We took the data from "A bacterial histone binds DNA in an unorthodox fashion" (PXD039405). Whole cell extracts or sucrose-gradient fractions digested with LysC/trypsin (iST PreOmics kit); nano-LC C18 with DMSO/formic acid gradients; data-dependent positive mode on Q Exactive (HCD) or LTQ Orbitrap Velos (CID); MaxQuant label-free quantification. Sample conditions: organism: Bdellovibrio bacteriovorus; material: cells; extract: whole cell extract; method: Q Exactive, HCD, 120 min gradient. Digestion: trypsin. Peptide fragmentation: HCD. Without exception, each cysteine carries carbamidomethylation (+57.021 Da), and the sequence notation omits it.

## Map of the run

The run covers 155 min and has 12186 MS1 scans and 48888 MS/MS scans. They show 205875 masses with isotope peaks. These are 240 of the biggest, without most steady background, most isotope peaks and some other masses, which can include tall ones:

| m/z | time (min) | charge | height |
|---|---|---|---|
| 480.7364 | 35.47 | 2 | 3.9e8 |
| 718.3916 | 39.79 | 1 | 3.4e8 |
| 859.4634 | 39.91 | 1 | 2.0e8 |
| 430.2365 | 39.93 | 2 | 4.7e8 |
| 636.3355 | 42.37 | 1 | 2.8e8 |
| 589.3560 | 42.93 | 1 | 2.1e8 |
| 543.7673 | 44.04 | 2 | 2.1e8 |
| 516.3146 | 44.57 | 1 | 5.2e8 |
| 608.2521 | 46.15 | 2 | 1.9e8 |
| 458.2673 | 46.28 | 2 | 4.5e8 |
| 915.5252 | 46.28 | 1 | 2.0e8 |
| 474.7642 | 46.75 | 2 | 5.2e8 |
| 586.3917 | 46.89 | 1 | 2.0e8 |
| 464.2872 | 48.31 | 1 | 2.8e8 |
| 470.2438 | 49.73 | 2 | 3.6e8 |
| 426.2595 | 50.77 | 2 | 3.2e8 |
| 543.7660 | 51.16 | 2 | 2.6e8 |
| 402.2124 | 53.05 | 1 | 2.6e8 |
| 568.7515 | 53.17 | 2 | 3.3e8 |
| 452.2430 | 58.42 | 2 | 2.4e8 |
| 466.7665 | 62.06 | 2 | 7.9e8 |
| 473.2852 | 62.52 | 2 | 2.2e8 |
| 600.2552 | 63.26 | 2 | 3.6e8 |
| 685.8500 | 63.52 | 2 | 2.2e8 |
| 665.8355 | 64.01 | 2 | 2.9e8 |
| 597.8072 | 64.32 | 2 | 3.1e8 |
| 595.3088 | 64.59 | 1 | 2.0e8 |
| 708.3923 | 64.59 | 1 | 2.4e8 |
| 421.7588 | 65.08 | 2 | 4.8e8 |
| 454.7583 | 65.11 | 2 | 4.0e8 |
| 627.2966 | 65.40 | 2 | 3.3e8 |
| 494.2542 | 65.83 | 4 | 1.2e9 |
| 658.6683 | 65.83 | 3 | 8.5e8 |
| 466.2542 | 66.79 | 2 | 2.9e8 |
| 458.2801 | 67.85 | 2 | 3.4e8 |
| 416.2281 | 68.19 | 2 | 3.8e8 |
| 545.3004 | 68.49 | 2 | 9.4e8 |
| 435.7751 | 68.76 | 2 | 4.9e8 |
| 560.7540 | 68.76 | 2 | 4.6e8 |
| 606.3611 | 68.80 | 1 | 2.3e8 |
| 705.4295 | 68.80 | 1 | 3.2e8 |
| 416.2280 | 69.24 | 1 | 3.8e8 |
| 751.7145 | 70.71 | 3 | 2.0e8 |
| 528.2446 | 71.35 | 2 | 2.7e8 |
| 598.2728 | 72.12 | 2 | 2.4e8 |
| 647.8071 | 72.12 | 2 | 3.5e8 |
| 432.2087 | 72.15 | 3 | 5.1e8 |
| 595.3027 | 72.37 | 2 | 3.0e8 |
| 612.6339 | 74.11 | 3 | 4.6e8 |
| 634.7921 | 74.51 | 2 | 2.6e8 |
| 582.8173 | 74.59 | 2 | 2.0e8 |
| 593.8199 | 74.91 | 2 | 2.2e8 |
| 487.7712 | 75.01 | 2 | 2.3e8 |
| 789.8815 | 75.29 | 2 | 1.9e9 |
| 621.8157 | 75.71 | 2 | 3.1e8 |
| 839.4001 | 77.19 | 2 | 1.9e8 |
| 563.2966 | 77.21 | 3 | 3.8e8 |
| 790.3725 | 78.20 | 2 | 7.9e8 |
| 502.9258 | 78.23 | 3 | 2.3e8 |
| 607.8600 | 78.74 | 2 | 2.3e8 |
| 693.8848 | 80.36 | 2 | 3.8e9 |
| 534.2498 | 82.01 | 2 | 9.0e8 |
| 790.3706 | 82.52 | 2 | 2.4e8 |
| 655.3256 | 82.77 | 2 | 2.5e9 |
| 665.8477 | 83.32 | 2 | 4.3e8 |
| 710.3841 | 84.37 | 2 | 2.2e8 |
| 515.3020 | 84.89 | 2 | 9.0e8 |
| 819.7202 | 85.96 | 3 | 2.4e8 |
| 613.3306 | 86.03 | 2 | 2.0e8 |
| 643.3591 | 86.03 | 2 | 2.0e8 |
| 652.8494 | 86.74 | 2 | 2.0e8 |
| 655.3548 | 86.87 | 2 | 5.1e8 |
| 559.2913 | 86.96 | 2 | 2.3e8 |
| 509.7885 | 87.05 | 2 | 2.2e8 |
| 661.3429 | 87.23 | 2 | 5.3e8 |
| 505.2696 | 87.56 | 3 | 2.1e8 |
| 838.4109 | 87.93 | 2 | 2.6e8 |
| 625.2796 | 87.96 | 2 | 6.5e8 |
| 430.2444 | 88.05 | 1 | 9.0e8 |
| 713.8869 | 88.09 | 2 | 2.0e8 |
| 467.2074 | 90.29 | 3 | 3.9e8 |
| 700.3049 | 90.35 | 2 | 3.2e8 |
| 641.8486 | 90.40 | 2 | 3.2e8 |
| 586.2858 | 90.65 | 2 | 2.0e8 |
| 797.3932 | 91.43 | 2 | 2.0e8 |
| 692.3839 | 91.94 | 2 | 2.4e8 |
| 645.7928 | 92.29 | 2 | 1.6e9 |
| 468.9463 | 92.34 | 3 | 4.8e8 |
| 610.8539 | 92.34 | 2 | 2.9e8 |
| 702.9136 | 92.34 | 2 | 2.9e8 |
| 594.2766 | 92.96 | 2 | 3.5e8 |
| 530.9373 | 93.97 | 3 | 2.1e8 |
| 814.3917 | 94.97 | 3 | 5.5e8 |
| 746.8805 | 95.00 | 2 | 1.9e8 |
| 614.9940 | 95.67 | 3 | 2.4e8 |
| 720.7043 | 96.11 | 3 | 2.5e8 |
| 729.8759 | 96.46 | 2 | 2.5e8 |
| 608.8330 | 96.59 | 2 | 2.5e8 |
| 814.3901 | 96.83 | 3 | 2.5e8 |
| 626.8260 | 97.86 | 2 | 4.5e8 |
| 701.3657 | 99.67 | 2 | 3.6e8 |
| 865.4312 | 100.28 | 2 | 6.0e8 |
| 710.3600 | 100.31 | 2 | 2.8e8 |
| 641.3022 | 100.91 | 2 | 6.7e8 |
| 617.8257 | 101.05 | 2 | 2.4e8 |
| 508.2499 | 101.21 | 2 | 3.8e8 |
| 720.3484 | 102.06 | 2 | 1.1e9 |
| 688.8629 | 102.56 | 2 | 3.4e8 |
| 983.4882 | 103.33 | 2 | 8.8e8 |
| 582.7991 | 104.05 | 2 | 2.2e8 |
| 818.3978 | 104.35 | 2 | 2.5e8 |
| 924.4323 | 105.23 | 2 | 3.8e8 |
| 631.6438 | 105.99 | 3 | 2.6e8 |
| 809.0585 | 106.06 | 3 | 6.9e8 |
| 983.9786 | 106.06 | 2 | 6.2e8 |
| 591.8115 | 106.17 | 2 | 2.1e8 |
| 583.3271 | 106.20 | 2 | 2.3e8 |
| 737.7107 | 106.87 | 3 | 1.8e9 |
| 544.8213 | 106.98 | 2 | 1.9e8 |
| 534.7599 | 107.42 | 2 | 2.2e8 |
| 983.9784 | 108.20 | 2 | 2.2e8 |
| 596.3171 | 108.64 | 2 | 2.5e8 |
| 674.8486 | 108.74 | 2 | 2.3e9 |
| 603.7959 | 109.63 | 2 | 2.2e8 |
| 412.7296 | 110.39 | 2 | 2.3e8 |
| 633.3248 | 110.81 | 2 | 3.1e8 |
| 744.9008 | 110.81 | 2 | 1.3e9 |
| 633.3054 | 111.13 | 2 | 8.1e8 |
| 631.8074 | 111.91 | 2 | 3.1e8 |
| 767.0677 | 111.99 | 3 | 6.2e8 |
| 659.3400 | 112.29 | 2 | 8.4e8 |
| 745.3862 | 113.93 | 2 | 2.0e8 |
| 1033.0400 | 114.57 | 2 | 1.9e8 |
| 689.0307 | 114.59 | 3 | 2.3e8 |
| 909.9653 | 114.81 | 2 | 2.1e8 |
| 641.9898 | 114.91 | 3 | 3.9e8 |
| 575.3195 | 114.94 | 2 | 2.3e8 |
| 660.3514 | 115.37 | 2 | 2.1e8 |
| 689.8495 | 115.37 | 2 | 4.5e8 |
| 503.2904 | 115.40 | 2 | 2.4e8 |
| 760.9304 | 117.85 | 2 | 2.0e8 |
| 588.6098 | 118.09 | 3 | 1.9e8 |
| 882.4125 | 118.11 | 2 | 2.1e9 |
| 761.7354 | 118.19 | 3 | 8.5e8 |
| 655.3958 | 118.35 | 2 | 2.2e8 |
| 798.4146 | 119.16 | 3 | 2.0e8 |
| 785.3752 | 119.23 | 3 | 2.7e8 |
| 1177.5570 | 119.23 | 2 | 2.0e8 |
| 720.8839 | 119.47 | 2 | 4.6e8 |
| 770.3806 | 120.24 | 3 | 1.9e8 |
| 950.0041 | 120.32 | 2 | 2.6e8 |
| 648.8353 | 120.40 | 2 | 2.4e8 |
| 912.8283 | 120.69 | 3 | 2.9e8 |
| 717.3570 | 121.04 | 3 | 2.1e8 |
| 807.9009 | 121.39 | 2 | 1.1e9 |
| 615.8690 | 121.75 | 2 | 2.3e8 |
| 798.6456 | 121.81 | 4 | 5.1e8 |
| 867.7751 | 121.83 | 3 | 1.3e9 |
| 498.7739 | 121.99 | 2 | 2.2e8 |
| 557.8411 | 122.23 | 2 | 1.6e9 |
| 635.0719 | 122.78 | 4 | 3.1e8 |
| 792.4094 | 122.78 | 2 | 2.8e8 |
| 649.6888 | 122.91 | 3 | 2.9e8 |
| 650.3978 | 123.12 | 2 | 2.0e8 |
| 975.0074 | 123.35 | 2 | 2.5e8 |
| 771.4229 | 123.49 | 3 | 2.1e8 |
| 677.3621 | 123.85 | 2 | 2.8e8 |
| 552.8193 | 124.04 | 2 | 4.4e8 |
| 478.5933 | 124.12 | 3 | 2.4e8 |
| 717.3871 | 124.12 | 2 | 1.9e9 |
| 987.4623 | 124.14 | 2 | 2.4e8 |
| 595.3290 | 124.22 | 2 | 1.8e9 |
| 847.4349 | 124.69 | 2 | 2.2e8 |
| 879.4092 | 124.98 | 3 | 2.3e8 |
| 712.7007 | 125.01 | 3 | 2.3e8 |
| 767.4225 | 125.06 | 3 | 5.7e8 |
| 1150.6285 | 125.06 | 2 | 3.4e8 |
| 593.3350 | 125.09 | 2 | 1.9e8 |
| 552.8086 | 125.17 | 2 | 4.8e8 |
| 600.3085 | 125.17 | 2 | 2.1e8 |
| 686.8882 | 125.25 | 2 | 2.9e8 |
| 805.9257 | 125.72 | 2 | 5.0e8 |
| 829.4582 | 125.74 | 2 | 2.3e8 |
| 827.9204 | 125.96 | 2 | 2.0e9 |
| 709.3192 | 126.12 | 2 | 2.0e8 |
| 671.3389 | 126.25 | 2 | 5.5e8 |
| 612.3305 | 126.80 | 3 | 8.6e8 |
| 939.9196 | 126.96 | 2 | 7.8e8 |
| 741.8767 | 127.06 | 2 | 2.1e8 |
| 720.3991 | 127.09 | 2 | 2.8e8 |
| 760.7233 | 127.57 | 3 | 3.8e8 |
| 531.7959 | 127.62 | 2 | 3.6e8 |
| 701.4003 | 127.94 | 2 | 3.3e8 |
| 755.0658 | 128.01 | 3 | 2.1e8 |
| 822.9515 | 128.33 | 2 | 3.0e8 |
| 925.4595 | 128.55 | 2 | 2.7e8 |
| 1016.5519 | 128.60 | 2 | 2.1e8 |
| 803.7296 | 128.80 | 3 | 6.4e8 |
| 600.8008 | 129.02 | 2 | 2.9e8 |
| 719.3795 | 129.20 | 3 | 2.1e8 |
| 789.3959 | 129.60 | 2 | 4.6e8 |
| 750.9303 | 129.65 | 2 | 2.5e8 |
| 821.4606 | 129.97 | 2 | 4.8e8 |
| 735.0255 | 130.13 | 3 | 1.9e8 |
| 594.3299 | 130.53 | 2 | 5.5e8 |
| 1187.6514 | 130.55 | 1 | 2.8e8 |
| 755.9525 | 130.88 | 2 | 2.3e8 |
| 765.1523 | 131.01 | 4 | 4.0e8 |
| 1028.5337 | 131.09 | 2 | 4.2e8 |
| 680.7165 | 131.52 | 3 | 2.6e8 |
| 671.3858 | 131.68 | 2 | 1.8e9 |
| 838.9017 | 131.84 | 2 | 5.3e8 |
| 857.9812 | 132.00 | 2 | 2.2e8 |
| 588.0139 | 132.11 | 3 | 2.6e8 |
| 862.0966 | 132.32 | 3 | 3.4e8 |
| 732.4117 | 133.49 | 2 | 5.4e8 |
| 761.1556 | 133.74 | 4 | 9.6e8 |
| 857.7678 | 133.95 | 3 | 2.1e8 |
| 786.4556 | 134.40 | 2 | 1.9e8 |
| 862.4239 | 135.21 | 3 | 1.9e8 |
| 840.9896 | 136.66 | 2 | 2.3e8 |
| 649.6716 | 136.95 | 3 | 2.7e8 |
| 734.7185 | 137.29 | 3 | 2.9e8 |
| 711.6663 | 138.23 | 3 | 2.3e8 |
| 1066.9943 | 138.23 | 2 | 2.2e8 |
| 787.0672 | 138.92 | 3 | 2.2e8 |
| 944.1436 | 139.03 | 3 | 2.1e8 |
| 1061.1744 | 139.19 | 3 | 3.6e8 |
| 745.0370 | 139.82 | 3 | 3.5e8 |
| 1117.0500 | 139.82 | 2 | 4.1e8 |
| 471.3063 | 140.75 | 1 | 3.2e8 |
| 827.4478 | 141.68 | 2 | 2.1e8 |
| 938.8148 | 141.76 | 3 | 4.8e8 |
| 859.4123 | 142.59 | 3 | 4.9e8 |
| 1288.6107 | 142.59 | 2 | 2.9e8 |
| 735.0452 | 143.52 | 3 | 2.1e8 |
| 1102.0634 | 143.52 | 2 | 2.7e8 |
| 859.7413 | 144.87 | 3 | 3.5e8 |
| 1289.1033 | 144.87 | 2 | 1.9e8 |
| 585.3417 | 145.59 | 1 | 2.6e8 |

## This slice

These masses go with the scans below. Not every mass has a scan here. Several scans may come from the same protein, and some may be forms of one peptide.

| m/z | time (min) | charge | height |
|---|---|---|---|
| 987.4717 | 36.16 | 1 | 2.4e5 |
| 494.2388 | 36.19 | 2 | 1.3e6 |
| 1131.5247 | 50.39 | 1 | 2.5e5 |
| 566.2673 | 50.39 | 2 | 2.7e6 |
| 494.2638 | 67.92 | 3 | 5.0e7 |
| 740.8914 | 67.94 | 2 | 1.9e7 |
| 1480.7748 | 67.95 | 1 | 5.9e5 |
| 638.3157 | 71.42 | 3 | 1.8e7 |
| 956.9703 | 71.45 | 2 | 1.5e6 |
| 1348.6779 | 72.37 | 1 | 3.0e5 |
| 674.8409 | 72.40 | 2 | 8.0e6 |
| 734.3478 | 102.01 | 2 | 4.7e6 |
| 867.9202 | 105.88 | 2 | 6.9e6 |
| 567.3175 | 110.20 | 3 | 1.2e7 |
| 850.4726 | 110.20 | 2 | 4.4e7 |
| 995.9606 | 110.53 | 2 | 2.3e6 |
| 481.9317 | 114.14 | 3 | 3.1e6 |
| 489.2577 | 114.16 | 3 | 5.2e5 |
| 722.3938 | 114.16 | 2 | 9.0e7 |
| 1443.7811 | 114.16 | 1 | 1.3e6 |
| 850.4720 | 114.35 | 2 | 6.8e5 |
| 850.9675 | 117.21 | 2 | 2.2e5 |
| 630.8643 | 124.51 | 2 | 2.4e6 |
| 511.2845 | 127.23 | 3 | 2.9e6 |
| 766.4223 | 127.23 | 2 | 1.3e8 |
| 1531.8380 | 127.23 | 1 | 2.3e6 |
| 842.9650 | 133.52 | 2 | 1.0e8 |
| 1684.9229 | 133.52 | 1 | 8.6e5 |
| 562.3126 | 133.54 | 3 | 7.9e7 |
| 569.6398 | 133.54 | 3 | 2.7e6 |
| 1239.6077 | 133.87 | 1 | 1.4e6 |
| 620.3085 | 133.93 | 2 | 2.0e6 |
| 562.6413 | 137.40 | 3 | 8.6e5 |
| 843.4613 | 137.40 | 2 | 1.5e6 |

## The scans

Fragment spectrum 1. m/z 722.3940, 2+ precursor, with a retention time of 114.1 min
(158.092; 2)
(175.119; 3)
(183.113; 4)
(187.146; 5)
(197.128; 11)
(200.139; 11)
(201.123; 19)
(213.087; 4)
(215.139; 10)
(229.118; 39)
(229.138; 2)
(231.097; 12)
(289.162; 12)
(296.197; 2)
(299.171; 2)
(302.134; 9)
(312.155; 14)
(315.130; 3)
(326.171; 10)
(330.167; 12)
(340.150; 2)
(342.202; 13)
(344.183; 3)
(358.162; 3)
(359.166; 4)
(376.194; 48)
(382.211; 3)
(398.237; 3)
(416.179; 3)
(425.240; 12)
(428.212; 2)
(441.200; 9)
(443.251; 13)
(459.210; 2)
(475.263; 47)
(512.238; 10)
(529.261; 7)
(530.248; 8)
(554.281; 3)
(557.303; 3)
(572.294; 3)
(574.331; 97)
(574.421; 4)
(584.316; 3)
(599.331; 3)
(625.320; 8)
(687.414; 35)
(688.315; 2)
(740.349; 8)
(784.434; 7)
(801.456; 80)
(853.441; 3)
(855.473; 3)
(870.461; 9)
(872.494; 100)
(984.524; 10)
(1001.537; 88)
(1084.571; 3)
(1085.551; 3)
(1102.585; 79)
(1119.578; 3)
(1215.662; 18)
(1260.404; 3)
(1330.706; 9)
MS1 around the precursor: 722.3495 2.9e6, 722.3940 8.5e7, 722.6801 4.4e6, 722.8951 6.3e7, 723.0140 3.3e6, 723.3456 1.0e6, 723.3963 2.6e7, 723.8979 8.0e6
Peak annotations:
mz,ion
175.12,y1+ +R
289.16,y3+ +GG
376.19,y4+ +S
475.26,y5+ +V
574.33,y6+ +V
687.41,y7+ +I
801.46,y8+ +N
872.49,y9+ +A
1001.54,y10+ +E
1102.59,y11+ +T
1215.66,y12+ +L
1330.71,y13+ +D
229.12,b2+ +LD
342.20,b3+ +L
443.25,b4+ +T
572.29,b5+ +E
870.46,b8+ +ANI
158.09,y1-NH3+
359.17,y4-NH3+
557.30,y6-NH3+
784.43,y8-NH3+
855.47,y9-NH3+
1084.57,y11-H2O+
1085.55,y11-NH3+
599.33,y12-H2O++
425.24,b4-H2O+
554.28,b5-H2O+
625.32,b6-H2O+
740.35,b7-NH3+
201.12,a2+
187.15,int(LT-CO)
197.13,int(LT-H2O)
213.09,int(TE-H2O)
215.14,int(LT)
231.10,int(TE)
299.17,int(ANI)
302.13,int(TEA)
312.16,int(DLT-H2O)
315.13,int(EAN)
326.17,int(LTE-H2O)
330.17,int(DLT)
344.18,int(LTE)
398.24,int(ANIV)
416.18,int(TEAN)
428.21,int(EANI)
459.21,int(DLTE)
Match: LDLTEANIVVSGGR
Est. probability: 99%

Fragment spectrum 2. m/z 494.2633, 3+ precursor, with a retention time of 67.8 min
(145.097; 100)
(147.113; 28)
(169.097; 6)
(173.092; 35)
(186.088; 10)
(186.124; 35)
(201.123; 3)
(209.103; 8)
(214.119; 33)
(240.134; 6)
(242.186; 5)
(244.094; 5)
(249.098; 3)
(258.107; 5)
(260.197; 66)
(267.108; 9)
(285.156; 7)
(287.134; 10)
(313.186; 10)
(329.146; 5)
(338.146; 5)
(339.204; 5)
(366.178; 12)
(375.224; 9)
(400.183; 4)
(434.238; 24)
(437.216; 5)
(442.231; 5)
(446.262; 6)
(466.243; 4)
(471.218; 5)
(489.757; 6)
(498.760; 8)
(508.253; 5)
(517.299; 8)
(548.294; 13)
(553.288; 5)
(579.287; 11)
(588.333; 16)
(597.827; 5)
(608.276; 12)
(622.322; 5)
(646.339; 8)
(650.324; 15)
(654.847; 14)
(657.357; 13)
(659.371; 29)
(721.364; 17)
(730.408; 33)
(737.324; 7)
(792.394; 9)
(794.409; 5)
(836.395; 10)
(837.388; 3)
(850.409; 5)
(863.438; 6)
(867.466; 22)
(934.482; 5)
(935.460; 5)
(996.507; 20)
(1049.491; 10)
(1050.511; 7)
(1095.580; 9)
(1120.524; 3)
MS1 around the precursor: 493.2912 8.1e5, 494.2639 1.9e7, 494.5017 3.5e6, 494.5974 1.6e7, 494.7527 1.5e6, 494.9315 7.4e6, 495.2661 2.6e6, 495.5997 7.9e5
Peak annotations:
mz,ion
147.11,y1+ +K
260.20,y2+ +L
375.22,y3+ +D
446.26,y4+ +A
517.30,y5+ +A
588.33,y6+ +A
659.37,y7+ +A
730.41,y8+ +A
867.47,y9+ +H
434.24,y9++
996.51,y10+ +E
498.76,y10++
1095.58,y11+ +V
548.29,y11++
597.83,y12++ +V
654.85,y13++ +N
173.09,b2+ +TA
287.13,b3+ +N
242.19,y2-H2O+
489.76,y10-H2O++
646.34,y13-NH3++
145.10,a2+
186.09,int(AN)
186.12,int(NV-CO)
209.10,int(HA)
214.12,int(NV)
249.10,int(EH-H2O)
258.11,int(AAD)
267.11,int(EH)
285.16,int(ANV)
313.19,int(NVV)
329.15,int(AAAD)
338.15,int(EHA)
366.18,int(VEH)
437.22,int(VEHA)
442.23,int(NVVE)
Match: TANVVEHAAAAADLK
Est. probability: 99%

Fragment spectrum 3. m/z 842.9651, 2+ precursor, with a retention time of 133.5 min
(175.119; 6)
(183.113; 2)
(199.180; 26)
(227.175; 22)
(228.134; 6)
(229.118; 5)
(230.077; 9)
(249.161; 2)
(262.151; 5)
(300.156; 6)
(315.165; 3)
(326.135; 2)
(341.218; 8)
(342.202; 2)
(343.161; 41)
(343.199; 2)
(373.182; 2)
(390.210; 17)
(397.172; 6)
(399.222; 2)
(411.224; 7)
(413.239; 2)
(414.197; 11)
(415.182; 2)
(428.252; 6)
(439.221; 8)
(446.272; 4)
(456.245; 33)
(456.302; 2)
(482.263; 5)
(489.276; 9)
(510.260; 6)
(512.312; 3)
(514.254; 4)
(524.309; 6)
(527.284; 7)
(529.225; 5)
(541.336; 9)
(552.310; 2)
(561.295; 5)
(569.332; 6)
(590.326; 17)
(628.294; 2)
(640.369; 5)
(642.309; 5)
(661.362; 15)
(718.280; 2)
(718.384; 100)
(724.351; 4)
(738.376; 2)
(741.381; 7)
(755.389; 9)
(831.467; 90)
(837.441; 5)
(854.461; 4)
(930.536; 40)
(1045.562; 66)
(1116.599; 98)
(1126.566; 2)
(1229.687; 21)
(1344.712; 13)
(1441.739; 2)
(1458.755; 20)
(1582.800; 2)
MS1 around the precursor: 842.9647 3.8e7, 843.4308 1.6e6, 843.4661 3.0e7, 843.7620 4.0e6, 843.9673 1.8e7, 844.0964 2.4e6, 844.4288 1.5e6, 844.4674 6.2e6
Peak annotations:
mz,ion
175.12,y1+ +R
262.15,y2+ +S
390.21,y4+ +GA
489.28,y5+ +V
590.33,y6+ +T
661.36,y7+ +A
718.38,y8+ +G
831.47,y9+ +L
930.54,y10+ +V
1045.56,y11+ +D
1116.60,y12+ +A
1229.69,y13+ +L
1344.71,y14+ +D
1458.76,y15+ +N
227.18,b2+ +IL
341.22,b3+ +N
456.25,b4+ +D
569.33,b5+ +L
640.37,b6+ +A
755.39,b7+ +D
854.46,b8+ +V
373.18,y4-NH3+
1441.74,y15-NH3+
439.22,b4-NH3+
837.44,b8-NH3+
199.18,a2+
428.25,a4+
541.34,a5+
228.13,int(LN)
229.12,int(DL)
230.08,int(ND)
300.16,int(DLA)
315.17,int(VGAS)
343.16,int(LND)
343.20,int(LGAT)
399.22,int(LADV)
414.20,int(NDLA)
415.18,int(DLAD)
Match: ILNDLADVLGATVGASR
Est. probability: 99%

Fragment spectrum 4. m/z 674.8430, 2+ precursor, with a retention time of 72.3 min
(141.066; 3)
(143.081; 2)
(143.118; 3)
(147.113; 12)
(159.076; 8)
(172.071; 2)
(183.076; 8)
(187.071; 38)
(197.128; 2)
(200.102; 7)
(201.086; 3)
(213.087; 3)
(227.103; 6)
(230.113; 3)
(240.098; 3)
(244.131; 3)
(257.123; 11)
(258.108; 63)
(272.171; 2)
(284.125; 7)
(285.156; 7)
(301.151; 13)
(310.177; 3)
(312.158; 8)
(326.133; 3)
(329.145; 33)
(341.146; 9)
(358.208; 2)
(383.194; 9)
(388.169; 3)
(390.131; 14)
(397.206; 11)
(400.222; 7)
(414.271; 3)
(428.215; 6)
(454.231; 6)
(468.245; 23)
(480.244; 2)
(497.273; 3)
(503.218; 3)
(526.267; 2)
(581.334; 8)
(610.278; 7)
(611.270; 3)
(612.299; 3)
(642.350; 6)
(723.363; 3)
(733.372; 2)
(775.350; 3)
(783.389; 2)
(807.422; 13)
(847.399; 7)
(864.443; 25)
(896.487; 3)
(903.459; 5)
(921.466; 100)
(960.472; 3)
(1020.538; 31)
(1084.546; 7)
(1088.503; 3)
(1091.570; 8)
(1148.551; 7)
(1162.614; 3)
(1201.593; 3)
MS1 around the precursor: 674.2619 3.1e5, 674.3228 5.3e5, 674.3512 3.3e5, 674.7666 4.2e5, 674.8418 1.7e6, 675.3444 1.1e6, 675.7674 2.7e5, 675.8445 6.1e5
Peak annotations:
mz,ion
147.11,y1+ +K
310.18,y2+ +Y
397.21,y3+ +S
468.25,y4+ +A
581.33,y5+ +I
807.42,y7+ +PE
864.44,y8+ +G
921.47,y9+ +G
1020.54,y10+ +V
1091.57,y11+ +A
1162.61,y12+ +A
187.07,b2+ +GE
258.11,b3+ +A
329.15,b4+ +A
428.22,b5+ +V
903.46,y9-H2O+
240.10,b3-H2O+
159.08,a2+
230.11,a3+
301.15,a4+
400.22,a5+
143.08,int(AA)
183.08,int(EA-H2O)
201.09,int(EA)
227.10,int(PE)
284.13,int(GPE)
285.16,int(AVGG)
341.15,int(GGPE)
Match: GEAAVGGPEIASYK
Est. probability: 99%

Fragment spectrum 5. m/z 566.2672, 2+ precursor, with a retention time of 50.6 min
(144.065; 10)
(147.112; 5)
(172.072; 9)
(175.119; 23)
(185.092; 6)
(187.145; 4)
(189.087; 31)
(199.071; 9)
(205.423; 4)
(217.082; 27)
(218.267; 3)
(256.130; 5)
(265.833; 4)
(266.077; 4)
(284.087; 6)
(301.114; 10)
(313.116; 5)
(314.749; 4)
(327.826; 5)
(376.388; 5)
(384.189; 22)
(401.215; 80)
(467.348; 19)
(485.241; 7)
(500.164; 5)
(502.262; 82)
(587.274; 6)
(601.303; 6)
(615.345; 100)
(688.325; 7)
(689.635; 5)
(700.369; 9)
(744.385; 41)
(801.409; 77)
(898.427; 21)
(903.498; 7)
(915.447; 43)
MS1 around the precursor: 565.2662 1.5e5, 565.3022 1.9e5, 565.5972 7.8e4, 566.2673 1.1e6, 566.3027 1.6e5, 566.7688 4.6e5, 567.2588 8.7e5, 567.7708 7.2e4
Peak annotations:
mz,ion
175.12,y1+ +R
401.22,y3+ +PE
502.26,y4+ +T
615.35,y5+ +L
744.39,y6+ +E
801.41,y7+ +G
915.45,y8+ +N
217.08,b2+ +DT
384.19,y3-NH3+
898.43,y8-NH3+
199.07,b2-H2O+
313.12,b3-H2O+
500.16,b5-NH3+
189.09,a2+
172.07,int(NG)
301.11,int(NGE)
Match: DTNGELTPER
Est. probability: 99%

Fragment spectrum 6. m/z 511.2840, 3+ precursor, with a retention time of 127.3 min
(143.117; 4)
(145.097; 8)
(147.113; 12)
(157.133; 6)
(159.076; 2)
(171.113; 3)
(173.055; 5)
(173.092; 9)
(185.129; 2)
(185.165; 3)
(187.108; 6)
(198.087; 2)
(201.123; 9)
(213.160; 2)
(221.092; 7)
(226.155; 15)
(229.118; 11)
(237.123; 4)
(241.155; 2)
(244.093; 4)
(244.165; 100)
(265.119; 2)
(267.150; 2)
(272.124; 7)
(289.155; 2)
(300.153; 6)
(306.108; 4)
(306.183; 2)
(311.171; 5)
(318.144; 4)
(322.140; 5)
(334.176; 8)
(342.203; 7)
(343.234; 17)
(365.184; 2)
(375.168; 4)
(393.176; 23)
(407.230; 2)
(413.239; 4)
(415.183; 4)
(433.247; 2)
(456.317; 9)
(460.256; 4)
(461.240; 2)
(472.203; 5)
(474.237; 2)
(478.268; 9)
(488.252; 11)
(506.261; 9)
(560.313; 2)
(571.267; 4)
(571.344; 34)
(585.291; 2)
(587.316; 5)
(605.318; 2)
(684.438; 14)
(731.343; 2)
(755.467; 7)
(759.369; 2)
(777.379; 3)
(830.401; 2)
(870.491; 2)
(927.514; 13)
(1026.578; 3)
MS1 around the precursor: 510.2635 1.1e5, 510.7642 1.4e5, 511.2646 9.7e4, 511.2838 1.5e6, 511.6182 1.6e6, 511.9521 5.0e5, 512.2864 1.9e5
Peak annotations:
mz,ion
147.11,y1+ +K
244.17,y2+ +P
343.23,y3+ +V
456.32,y4+ +I
571.34,y5+ +D
755.47,y7+ +AL
870.49,y8+ +D
927.51,y9+ +G
1026.58,y10+ +V
173.09,b2+ +AT
393.18,b4+ +YG
506.26,b5+ +I
777.38,b8+ +VGD
226.16,y2-H2O+
318.14,b3-H2O+
375.17,b4-H2O+
488.25,b5-H2O+
587.32,b6-H2O+
759.37,b8-H2O+
830.40,b9-H2O+
145.10,a2+
365.18,a4+
478.27,a5+
143.12,int(GI-CO)
157.13,int(AL-CO)
171.11,int(GI)
173.06,int(GD)
185.13,int(AL)
185.17,int(IV-CO)
201.12,int(LD-CO)
213.16,int(IV)
221.09,int(YG)
229.12,int(LD)
237.12,int(TY-CO)
244.09,int(GDA)
265.12,int(TY)
272.12,int(VGD)
300.15,int(DAL)
322.14,int(TYG)
334.18,int(YGI)
342.20,int(LDI)
413.24,int(ALDI)
415.18,int(DALD)
433.25,int(YGIV)
Match: ATYGIVGDALDIVPK
Est. probability: 99%

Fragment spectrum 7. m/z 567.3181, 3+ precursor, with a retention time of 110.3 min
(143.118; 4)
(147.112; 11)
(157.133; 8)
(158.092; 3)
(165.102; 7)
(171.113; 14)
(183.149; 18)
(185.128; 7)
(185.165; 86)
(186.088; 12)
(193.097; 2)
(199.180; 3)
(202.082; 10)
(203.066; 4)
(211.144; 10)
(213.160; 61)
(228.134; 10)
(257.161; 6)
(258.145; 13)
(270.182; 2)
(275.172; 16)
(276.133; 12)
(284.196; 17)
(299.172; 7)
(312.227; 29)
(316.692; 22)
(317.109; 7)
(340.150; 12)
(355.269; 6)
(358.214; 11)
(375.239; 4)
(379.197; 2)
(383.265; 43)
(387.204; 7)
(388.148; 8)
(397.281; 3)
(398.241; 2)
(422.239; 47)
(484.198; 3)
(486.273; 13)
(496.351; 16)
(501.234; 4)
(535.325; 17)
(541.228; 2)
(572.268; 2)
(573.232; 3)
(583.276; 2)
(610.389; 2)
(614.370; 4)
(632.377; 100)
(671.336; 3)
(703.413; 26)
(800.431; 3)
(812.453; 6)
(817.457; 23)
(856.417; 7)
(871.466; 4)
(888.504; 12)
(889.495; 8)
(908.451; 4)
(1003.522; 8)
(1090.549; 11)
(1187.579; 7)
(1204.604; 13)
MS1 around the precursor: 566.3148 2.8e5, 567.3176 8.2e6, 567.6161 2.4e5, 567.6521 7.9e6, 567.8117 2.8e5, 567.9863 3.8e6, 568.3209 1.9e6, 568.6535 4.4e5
Peak annotations:
mz,ion
147.11,y1+ +K
275.17,y2+ +Q
422.24,y3+ +F
535.33,y4+ +I
632.38,y5+ +P
316.69,y5++
703.41,y6+ +A
817.46,y7+ +N
888.50,y8+ +A
1003.52,y9+ +D
1090.55,y10+ +S
1204.60,y11+ +N
213.16,b2+ +VI
312.23,b3+ +V
383.27,b4+ +A
496.35,b5+ +I
610.39,b6+ +N
812.45,b8+ +SD
257.16,y2-H2O+
258.15,y2-NH3+
800.43,y7-NH3+
871.47,y8-NH3+
1187.58,y11-NH3+
185.17,a2+
355.27,a4+
143.12,int(VA-CO)
157.13,int(AI-CO)
158.09,int(AN-CO)
171.11,int(VA)
183.15,int(PI-CO)
185.13,int(AI)
186.09,int(AN)
202.08,int(NS)
203.07,int(SD)
211.14,int(PI)
228.13,int(IN)
276.13,int(FQ)
284.20,int(IVA)
299.17,int(AIN)
317.11,int(NSD)
358.21,int(PIF)
388.15,int(NSDA)
397.28,int(IVAI)
398.24,int(VAIN)
486.27,int(PIFQ)
Match: VIVAINSDANAPIFQK
Est. probability: 99%

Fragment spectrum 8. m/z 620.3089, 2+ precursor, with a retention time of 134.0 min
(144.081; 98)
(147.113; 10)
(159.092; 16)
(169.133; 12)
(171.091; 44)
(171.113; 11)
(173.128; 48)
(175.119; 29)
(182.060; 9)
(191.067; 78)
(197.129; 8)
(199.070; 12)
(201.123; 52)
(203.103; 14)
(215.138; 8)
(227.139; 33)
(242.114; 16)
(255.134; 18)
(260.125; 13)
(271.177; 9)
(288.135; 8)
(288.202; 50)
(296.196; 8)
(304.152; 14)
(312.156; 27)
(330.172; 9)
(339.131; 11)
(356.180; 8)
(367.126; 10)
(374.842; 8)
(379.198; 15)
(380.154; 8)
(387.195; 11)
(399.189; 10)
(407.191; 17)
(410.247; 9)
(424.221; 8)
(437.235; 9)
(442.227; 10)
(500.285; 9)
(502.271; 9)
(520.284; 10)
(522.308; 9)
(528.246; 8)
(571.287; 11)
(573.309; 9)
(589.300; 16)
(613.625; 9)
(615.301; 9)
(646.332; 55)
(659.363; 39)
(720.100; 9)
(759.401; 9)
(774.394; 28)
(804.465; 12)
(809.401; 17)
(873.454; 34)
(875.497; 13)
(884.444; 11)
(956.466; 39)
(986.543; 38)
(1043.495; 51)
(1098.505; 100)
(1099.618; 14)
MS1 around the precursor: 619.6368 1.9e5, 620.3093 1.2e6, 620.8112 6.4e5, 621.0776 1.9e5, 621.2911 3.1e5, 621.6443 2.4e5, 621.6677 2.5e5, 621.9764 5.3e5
Peak annotations:
mz,ion
191.07,y2+ +GD
304.15,y3+ +L
203.10,b2+ +TT
260.13,b3+ +G
407.19,b4+ +F
520.28,b5+ +I
615.30,y6-H2O+
242.11,b3-H2O+
502.27,b5-H2O+
589.30,b6-H2O+
379.20,a4+
Match: TTGFISIESLGD
Est. probability: 90%

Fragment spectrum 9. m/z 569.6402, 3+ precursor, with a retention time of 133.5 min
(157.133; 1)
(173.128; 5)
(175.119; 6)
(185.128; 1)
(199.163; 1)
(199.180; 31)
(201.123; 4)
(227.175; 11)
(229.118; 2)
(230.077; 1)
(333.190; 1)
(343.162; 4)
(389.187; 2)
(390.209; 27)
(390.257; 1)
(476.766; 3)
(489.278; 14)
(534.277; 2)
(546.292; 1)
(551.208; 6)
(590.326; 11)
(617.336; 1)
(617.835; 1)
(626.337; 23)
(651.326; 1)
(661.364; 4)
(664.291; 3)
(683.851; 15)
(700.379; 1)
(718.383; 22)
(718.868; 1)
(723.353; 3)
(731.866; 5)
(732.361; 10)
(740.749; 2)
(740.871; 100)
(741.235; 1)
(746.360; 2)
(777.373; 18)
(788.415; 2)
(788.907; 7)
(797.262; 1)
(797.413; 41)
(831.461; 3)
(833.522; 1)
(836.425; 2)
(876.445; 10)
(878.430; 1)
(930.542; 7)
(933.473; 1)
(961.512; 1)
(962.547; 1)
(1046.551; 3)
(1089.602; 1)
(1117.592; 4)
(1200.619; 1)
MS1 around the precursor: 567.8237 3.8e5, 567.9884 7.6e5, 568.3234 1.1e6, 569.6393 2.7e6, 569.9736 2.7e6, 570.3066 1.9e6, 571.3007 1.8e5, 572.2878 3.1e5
Against scan 3, this peptide measures about 21.98 Da heavier. Shared peaks include scan 3's y1+, y4+, y5+, y6+, y7+, y8+, y9+ and y10+. Moved by the same mass: scan 3's b7+ to 777.37, b8+ to 876.45.
Peak annotations:
mz,ion
175.12,y1+ +R
333.19,y3+ +AS
390.21,y4+ +G
489.28,y5+ +V
590.33,y6+ +T
661.36,y7+ +A
718.38,y8+ +G
831.46,y9+ +L
930.54,y10+ +V
534.28,y11++ +D(na)
626.34,y13++ +LA
683.85,y14++ +D
740.87,y15++ +N
797.41,y16++ +L
227.18,b2+ +IL
777.37,b7+
876.45,b8+ +V
1046.55,b10+ +LG
1117.59,b11+ +A
700.38,y8-H2O+
617.34,y13-H2O++
731.87,y15-H2O++
732.36,y15-NH3++
788.42,y16-H2O++
788.91,y16-NH3++
1200.62,b12-H2O+
199.18,a2+
157.13,int(LA-CO)
173.13,int(TV-CO)
185.13,int(LA)
201.12,int(TV)
229.12,int(DL)
230.08,int(ND)
343.16,int(LND)
617.84,y13-H2O++ isotope
Match: ILNDLADVLGATVGASR + a sodium ion in place of a proton (+21.982 Da) (site open)
Est. probability: 90%

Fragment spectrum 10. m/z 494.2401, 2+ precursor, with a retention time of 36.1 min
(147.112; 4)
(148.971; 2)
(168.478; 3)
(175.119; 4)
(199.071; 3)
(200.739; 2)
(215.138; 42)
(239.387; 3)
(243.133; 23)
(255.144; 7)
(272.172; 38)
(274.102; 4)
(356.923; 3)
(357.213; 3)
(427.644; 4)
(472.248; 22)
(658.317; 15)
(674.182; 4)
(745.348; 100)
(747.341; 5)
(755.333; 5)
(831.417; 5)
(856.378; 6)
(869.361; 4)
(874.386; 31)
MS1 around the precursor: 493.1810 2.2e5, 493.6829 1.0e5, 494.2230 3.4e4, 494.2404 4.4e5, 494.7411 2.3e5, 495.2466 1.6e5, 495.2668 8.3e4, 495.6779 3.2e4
Peak annotations:
mz,ion
175.12,y1+ +R
272.17,y2+ +P
472.25,y4+ +AE
658.32,y6+ +GE
745.35,y7+ +S
874.39,y8+ +E
243.13,b2+ +IE
255.14,y2-NH3+
856.38,y8-H2O+
215.14,a2+
274.10,int(ESG)
Match: IESGEAEPR
Est. probability: 99%

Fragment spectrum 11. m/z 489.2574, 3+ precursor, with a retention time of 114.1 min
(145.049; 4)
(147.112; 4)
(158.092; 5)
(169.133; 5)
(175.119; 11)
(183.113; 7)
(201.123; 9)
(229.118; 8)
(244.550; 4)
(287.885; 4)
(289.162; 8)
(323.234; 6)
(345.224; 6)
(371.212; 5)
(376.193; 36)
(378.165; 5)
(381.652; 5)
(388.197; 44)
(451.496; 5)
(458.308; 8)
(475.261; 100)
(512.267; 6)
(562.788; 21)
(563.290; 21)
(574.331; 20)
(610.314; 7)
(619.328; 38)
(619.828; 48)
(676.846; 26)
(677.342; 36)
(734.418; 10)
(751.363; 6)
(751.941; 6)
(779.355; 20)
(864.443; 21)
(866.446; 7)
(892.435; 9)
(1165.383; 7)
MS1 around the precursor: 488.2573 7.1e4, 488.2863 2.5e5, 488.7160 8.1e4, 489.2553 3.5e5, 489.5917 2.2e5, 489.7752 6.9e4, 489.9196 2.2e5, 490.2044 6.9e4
Against scan 1, the neutral mass is about 21.98 Da heavier. Shared peaks include that scan's b2+, y1+, y3+, y4+, y5+ and y6+. Shifted by that mass: that scan's b8+ to 892.44.
Peak annotations:
mz,ion
175.12,y1+ +R
289.16,y3+ +GG
376.19,y4+ +S
475.26,y5+ +V
574.33,y6+ +V
512.27,y10++
562.79,y11++ +T
619.33,y12++ +L
676.85,y13++ +D
229.12,b2+ +LD
779.36,b7+
892.44,b8+ +I
158.09,y1-NH3+
610.31,y12-H2O++
201.12,a2+
751.36,a7+
864.44,a8+
563.29,y11++ isotope
619.83,y12++ isotope
677.34,y13++ isotope
Match: LDLTEANIVVSGGR + a sodium ion in place of a proton (+21.982 Da) (site open)
Est. probability: 90%

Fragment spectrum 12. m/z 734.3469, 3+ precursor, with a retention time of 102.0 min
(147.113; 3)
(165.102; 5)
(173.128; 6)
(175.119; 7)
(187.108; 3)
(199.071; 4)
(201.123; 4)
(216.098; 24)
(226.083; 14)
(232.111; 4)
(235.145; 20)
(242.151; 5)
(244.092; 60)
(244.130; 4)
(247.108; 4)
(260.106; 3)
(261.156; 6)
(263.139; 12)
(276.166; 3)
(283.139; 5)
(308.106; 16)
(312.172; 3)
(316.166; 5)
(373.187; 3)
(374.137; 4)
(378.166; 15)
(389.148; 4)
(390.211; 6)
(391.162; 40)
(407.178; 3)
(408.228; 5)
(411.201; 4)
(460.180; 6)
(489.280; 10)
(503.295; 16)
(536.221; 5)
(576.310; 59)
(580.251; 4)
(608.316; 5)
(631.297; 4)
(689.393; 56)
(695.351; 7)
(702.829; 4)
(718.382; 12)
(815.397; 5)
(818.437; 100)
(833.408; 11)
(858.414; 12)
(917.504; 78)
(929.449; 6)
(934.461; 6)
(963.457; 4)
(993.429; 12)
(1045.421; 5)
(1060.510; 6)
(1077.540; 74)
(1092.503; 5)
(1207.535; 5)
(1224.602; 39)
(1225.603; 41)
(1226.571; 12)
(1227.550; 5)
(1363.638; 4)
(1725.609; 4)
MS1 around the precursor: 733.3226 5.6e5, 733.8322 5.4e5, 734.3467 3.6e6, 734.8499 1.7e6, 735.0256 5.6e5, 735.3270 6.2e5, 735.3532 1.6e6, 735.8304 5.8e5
Peak annotations: none made
Match: unknown

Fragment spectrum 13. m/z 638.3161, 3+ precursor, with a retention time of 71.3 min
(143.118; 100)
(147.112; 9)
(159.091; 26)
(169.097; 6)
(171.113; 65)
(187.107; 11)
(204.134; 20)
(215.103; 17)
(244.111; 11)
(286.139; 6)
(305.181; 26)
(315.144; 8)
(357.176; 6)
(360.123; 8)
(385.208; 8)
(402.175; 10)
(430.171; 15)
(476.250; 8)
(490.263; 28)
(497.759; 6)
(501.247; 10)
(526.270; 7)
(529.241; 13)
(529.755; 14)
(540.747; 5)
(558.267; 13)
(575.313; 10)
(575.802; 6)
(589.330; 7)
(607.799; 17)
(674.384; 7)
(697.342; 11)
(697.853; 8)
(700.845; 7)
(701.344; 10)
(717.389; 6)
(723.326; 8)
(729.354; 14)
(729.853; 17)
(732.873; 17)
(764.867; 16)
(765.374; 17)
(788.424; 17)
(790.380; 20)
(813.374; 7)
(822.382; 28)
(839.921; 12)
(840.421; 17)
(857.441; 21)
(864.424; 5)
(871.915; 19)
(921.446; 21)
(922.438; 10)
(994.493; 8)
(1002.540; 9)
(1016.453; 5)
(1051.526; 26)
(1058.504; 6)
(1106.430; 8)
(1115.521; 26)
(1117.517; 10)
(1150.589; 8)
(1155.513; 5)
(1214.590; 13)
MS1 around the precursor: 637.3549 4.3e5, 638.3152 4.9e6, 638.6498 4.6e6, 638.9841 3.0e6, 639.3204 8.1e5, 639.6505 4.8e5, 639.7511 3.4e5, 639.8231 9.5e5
Peak annotations:
mz,ion
147.11,y1+ +K
204.13,y2+ +G
305.18,y3+ +T
490.26,y5+ +GQ
589.33,y6+ +V
717.39,y7+ +Q
864.42,y8+ +M(ox)
921.45,y9+ +G
1058.50,y10+ +H
529.76,y10++
1115.52,y11+ +G
558.27,y11++
1214.59,y12+ +V
607.80,y12++
700.85,y13++ +W
729.35,y14++ +G
764.87,y15++ +A
822.38,y16++ +D
871.92,y17++ +V
171.11,b2+ +AV
385.21,b4+ +VD
187.11,y2-NH3+
857.44,y9-CH4SO+
497.76,y10-CH4SO++
1051.53,y11-CH4SO+
526.27,y11-CH4SO++
1150.59,y12-CH4SO+
575.80,y12-CH4SO++
732.87,y15-CH4SO++
790.38,y16-CH4SO++
813.37,y16-H2O++
839.92,y17-CH4SO++
143.12,a2+
215.10,int(VD)
286.14,int(VDA)
315.14,int(AGW)
430.17,int(DAGW)
159.09,imm. W
701.34,y13++ isotope
729.85,y14++ isotope
765.37,y15++ isotope
840.42,y17-CH4SO++ isotope
Match: AVVDAGWVGHGM(ox)QVGQTGK
Est. probability: 99%

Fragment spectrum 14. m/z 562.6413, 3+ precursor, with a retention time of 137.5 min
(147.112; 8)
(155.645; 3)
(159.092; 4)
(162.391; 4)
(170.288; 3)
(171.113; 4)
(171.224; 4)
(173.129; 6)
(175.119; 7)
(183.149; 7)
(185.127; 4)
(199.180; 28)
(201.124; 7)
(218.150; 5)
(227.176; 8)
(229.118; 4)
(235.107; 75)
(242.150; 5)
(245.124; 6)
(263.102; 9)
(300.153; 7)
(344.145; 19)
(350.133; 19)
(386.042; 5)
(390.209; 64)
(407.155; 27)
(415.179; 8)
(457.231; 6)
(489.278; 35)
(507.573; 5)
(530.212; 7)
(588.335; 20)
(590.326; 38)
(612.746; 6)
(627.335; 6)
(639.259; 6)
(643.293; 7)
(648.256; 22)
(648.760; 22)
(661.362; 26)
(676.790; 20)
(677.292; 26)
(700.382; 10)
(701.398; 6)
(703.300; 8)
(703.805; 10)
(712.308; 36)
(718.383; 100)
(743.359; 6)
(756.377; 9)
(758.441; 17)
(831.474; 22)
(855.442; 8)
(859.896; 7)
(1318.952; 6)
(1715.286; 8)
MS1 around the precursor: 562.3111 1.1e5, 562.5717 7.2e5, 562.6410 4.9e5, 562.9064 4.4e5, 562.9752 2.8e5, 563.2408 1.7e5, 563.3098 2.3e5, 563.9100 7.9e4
Relative to scan 3, this peptide measures about 0.99 Da heavier. Recurring here: that scan's b2+, y1+, y4+, y5+, y6+, y7+, y8+ and y9+. Moved by the same mass: scan 3's b4+ to 457.23, b7+ to 756.38, b8+ to 855.44.
Peak annotations:
mz,ion
175.12,y1+ +R
390.21,y4+ +GAS
489.28,y5+ +V
590.33,y6+ +T
661.36,y7+ +A
718.38,y8+ +G
831.47,y9+ +L
227.18,b2+ +IL
457.23,b4+ +N(deam)D
756.38,b7+ +LAD
855.44,b8+ +V
245.12,y2-NH3+
199.18,a2+
171.11,int(LG)
173.13,int(TV-CO)
185.13,int(LA)
201.12,int(TV)
229.12,int(LN(deam))
242.15,int(LGA)
300.15,int(DLA)
344.15,int(LN(deam)D)
415.18,int(N(deam)DLA)
Match: ILN(deam)DLADVLGATVGASR
Est. probability: 95%

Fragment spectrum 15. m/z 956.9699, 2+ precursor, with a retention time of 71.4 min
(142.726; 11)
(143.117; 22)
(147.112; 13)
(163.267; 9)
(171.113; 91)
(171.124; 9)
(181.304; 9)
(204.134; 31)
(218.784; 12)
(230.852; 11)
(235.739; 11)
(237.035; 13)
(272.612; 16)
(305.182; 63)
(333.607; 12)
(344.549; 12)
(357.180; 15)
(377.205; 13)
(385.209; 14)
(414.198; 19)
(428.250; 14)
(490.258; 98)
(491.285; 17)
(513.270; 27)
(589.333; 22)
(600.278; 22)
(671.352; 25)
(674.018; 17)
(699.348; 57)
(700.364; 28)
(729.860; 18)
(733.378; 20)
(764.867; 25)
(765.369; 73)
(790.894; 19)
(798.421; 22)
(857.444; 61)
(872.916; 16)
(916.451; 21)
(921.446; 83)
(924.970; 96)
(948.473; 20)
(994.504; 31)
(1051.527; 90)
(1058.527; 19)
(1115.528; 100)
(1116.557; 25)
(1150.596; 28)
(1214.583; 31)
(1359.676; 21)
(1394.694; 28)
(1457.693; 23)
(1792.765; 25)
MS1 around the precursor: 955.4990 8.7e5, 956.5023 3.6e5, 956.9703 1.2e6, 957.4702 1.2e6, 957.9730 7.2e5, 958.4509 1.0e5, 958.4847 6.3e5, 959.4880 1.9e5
Same neutral mass as scan 13, in a different charge state and at about the same time. Shared peaks include scan 13's y2+, y3+, y5+, y6+, y9+, y11+, y12+ and y15++.
Peak annotations:
mz,ion
147.11,y1+ +K
204.13,y2+ +G
305.18,y3+ +T
490.26,y5+ +GQ
589.33,y6+ +V
921.45,y9+ +GM(ox)Q
1115.53,y11+ +GH
1214.58,y12+ +V
1457.69,y14+ +GW
764.87,y15++ +A
171.11,b2+ +AV
385.21,b4+ +VD
513.27,b6+ +AG
699.35,b7+ +W
798.42,b8+ +V
700.36,y7-NH3+
857.44,y9-CH4SO+
994.50,y10-CH4SO+
1051.53,y11-CH4SO+
1150.60,y12-CH4SO+
1359.68,b14-CH4SO+
143.12,a2+
671.35,a7+
924.97,precursor-CH4SO++
948.47,precursor-NH3++
Match: AVVDAGWVGHGM(ox)QVGQTGK
Est. probability: 99%

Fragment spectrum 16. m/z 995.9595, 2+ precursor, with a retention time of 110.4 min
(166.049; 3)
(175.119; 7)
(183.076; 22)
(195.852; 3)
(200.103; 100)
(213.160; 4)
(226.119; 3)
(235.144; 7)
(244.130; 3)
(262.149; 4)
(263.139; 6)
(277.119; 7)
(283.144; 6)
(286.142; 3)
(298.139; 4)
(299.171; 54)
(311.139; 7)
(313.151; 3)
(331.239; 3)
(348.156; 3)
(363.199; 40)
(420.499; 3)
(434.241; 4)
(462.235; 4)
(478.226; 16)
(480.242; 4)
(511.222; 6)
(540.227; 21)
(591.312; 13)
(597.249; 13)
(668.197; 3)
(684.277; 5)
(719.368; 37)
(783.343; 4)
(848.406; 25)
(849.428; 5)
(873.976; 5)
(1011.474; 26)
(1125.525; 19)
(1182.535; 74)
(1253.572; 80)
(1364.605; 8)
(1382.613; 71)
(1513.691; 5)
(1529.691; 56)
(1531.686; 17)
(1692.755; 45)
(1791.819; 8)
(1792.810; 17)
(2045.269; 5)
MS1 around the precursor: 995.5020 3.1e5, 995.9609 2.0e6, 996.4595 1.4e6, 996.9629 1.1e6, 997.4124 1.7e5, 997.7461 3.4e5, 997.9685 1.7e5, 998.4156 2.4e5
Peak annotations:
mz,ion
175.12,y1+ +R
262.15,y2+ +S
363.20,y3+ +T
478.23,y4+ +D
591.31,y5+ +L
719.37,y7+ +GA
848.41,y8+ +E
1011.47,y9+ +Y
1125.53,y10+ +N
1182.54,y11+ +G
1253.57,y12+ +A
1382.61,y13+ +E
1529.69,y14+ +F
1692.76,y15+ +Y
1791.82,y16+ +V
200.10,b2+ +AQ
299.17,b3+ +V
462.24,b4+ +Y
1513.69,b14+
1364.61,y13-H2O+
183.08,b2-NH3+
434.24,a4+
235.14,int(VY-CO)
263.14,int(VY)
277.12,int(FE)
283.14,int(YF-CO)
311.14,int(YF)
348.16,int(FEA)
511.22,int(YFEA)
Match: AQVYFEAGNYEGALDTSR
Est. probability: 99%

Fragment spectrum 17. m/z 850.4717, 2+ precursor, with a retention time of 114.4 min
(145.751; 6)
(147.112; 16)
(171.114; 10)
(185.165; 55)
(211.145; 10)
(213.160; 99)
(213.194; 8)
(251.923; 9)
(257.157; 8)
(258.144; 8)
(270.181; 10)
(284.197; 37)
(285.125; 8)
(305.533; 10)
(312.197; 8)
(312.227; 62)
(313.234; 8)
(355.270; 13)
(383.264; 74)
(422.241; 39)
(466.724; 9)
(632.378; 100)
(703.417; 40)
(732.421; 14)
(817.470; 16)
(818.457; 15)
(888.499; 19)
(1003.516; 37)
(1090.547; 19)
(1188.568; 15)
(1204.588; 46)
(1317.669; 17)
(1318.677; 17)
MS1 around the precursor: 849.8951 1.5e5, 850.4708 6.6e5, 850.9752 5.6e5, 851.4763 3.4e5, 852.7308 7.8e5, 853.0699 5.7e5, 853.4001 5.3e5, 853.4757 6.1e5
Same neutral mass as scan 7, in a different charge state, but 4 min later. Recurring here: scan 7's y3+, y5+, y6+, y7+, y8+, y9+, y10+ and y11+.
Peak annotations:
mz,ion
147.11,y1+ +K
422.24,y3+ +FQ
632.38,y5+ +PI
703.42,y6+ +A
817.47,y7+ +N
888.50,y8+ +A
1003.52,y9+ +D
1090.55,y10+ +S
1204.59,y11+ +N
1317.67,y12+ +I
213.16,b2+ +VI
312.23,b3+ +V
383.26,b4+ +A
258.14,y2-NH3+
185.17,a2+
355.27,a4+
171.11,int(VA)
211.15,int(PI)
284.20,int(IVA)
1318.68,y12+ isotope
Match: VIVAINSDANAPIFQK
Est. probability: 99%

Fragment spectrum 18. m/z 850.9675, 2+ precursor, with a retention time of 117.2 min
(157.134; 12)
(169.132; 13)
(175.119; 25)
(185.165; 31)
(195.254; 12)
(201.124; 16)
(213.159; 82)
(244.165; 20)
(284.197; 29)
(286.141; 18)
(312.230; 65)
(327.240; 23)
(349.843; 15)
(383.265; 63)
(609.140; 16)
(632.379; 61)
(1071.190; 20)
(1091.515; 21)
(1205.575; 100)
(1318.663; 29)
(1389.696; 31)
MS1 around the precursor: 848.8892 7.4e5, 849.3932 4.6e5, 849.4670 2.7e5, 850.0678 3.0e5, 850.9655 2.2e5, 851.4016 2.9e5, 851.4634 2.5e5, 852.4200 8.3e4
Peak annotations:
mz,ion
632.38,y5+
1205.58,y11+
1318.66,y12+ +I
1389.70,y13+ +A
213.16,b2+ +VI
312.23,b3+ +V
383.27,b4+ +A
185.17,a2+
284.20,int(IVA)
Match: VIVAIN(deam)SDANAPIFQK
Est. probability: 50%
Other contenders: VIVAINSDAN(deam)APIFQK - 35%

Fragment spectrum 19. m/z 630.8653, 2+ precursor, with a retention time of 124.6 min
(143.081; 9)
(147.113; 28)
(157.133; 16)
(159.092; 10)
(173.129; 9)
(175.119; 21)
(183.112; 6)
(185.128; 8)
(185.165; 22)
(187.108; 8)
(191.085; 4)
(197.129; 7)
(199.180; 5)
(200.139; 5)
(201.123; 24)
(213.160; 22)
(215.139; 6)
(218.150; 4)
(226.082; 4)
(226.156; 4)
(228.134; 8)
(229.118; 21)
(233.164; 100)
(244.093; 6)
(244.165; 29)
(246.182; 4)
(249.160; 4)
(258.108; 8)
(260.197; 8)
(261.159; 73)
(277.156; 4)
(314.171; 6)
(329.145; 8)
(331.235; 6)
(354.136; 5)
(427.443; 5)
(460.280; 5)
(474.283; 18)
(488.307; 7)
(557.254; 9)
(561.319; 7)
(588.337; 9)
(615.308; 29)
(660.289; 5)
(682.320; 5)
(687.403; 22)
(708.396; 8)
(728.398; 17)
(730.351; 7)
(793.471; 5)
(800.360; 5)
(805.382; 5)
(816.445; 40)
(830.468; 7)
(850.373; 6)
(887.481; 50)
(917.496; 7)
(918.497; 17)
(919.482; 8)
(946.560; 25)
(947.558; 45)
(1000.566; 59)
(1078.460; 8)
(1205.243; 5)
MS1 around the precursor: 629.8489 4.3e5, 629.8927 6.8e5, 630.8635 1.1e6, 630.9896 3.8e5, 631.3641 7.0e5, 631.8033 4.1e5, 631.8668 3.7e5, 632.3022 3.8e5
Peak annotations:
mz,ion
147.11,y1+ +K
260.20,y2+ +L
331.24,y3+ +A
460.28,y4+ +E
588.34,y5+ +Q
687.40,y6+ +V
816.45,y7+ +E
887.48,y8+ +A
1000.57,y9+ +L
261.16,b2+ +LF
233.16,a2+
157.13,int(LA-CO)
185.13,int(LA)
200.14,int(VQ-CO)
201.12,int(EV-CO)
228.13,int(VQ)
229.12,int(EV)
258.11,int(QE)
314.17,int(LAE)
329.15,int(QEA)
Match: LFLAEVQEALK
Est. probability: 99%

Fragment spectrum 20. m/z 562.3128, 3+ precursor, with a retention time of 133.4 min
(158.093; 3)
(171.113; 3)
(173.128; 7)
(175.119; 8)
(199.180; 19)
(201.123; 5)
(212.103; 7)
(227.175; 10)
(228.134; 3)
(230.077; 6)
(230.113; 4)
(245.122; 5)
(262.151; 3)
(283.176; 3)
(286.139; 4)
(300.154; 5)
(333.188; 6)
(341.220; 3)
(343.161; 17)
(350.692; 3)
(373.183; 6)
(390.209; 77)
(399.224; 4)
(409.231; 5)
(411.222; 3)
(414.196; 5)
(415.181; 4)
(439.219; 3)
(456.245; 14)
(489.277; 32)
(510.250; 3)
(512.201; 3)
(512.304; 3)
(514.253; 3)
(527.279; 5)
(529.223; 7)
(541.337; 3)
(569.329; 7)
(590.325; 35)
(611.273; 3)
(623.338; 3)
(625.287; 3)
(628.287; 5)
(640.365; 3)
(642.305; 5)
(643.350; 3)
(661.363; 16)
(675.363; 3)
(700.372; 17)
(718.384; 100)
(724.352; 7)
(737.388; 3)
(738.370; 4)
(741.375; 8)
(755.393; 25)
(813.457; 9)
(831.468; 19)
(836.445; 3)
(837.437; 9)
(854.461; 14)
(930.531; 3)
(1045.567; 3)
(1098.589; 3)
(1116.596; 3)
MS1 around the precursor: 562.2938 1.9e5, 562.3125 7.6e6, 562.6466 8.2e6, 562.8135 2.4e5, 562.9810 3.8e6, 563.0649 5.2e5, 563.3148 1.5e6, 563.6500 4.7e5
The same neutral mass as scan 3, in a different charge state and at about the same time. Recurring here: scan 3's y5+, y6+, y7+, y8+, y9+, y10+, y11+ and y12+.
Peak annotations:
mz,ion
175.12,y1+ +R
262.15,y2+ +S
333.19,y3+ +A
390.21,y4+ +G
489.28,y5+ +V
590.33,y6+ +T
661.36,y7+ +A
718.38,y8+ +G
831.47,y9+ +L
930.53,y10+ +V
1045.57,y11+ +D
1116.60,y12+ +A
227.18,b2+ +IL
341.22,b3+ +N
456.25,b4+ +D
569.33,b5+ +L
640.37,b6+ +A
755.39,b7+ +D
854.46,b8+ +V
158.09,y1-NH3+
245.12,y2-NH3+
373.18,y4-NH3+
643.35,y7-H2O+
700.37,y8-H2O+
350.69,y8-H2O++
813.46,y9-H2O+
1098.59,y12-H2O+
439.22,b4-NH3+
623.34,b6-NH3+
737.39,b7-H2O+
738.37,b7-NH3+
836.45,b8-H2O+
837.44,b8-NH3+
199.18,a2+
541.34,a5+
171.11,int(LG)
173.13,int(TV-CO)
201.12,int(TV)
212.10,int(GAT-H2O)
228.13,int(LN)
230.08,int(ND)
230.11,int(GAT)
286.14,int(ADV)
300.15,int(DLA)
343.16,int(LND)
399.22,int(LADV)
414.20,int(NDLA)
415.18,int(DLAD)
Match: ILNDLADVLGATVGASR
Est. probability: 99%

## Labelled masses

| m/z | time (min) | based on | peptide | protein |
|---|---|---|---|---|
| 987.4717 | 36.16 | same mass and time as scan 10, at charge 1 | IESGEAEPR | TPR-domain containing protein (Q6MPK5) |
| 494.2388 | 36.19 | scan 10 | IESGEAEPR | TPR-domain containing protein (Q6MPK5) |
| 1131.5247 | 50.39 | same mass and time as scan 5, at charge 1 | DTNGELTPER | Uncharacterized protein (Q6MPI5) |
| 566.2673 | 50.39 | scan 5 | DTNGELTPER | Uncharacterized protein (Q6MPI5) |
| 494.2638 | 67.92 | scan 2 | TANVVEHAAAAADLK | etfA |
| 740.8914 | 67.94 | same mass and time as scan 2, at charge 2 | TANVVEHAAAAADLK | etfA |
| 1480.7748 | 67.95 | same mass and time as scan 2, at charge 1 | TANVVEHAAAAADLK | etfA |
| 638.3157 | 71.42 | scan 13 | AVVDAGWVGHGM(ox)QVGQTGK | etfA |
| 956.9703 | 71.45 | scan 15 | AVVDAGWVGHGM(ox)QVGQTGK | etfA |
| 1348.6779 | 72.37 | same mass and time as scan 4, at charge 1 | GEAAVGGPEIASYK | Uncharacterized protein (Q6MPI5) |
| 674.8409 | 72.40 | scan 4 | GEAAVGGPEIASYK | Uncharacterized protein (Q6MPI5) |
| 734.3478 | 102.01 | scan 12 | unknown | - |
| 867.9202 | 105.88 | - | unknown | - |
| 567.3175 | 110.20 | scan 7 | VIVAINSDANAPIFQK | etfA |
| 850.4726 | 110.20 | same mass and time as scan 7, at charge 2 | VIVAINSDANAPIFQK | etfA |
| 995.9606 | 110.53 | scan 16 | AQVYFEAGNYEGALDTSR | TPR-domain containing protein (Q6MPK5) |
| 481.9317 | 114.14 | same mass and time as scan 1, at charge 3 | LDLTEANIVVSGGR | etfA |
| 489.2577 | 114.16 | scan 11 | LDLTEANIVVSGGR plus a sodium ion in place of a proton (+21.982 Da), site not determined | etfA |
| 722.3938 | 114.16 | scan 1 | LDLTEANIVVSGGR | etfA |
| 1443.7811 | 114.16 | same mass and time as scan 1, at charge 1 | LDLTEANIVVSGGR | etfA |
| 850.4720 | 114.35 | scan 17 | VIVAINSDANAPIFQK | etfA |
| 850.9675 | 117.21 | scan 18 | VIVAIN(deam)SDANAPIFQK (site uncertain) | etfA |
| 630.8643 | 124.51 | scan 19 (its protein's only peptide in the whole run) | LFLAEVQEALK | (2Fe-2S) ferredoxin domain-containing protein (Q6MJ63) (rests on one peptide) |
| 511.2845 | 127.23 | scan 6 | ATYGIVGDALDIVPK | etfA |
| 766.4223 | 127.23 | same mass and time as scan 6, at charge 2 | ATYGIVGDALDIVPK | etfA |
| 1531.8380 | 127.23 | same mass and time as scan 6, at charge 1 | ATYGIVGDALDIVPK | etfA |
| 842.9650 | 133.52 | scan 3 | ILNDLADVLGATVGASR | etfA |
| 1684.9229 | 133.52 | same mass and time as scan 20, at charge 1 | ILNDLADVLGATVGASR | etfA |
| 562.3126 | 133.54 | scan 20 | ILNDLADVLGATVGASR | etfA |
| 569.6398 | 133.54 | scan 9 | ILNDLADVLGATVGASR, carrying a sodium ion in place of a proton (+21.982 Da) at an undetermined site | etfA |
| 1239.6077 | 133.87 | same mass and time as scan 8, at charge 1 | TTGFISIESLGD | Uncharacterized protein (Q6MPI5) |
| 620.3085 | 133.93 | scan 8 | TTGFISIESLGD | Uncharacterized protein (Q6MPI5) |
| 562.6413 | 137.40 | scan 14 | ILN(deam)DLADVLGATVGASR | etfA |
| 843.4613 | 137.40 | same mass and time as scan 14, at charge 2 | ILN(deam)DLADVLGATVGASR | etfA |

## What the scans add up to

- Scans 1, 2, 3, 6, 7, 9, 11, 13, 14, 15, 17, 18 and 20: 6 peptides of Electron transfer flavoprotein subunit alpha (etfA, Q6MRQ3). These scans cover residues 168-182, 196-209, 219-254 and 281-311 of its 322 residues.
- Scans 4, 5 and 8: 3 peptides of Uncharacterized protein (Bd0868, Q6MPI5). These scans cover residues 121-134 and 180-201 of its 201 residues.
- Scans 10 and 16: 2 peptides of TPR-domain containing protein (Bd0847, Q6MPK5). These scans cover residues 73-90 and 120-128 of its 187 residues.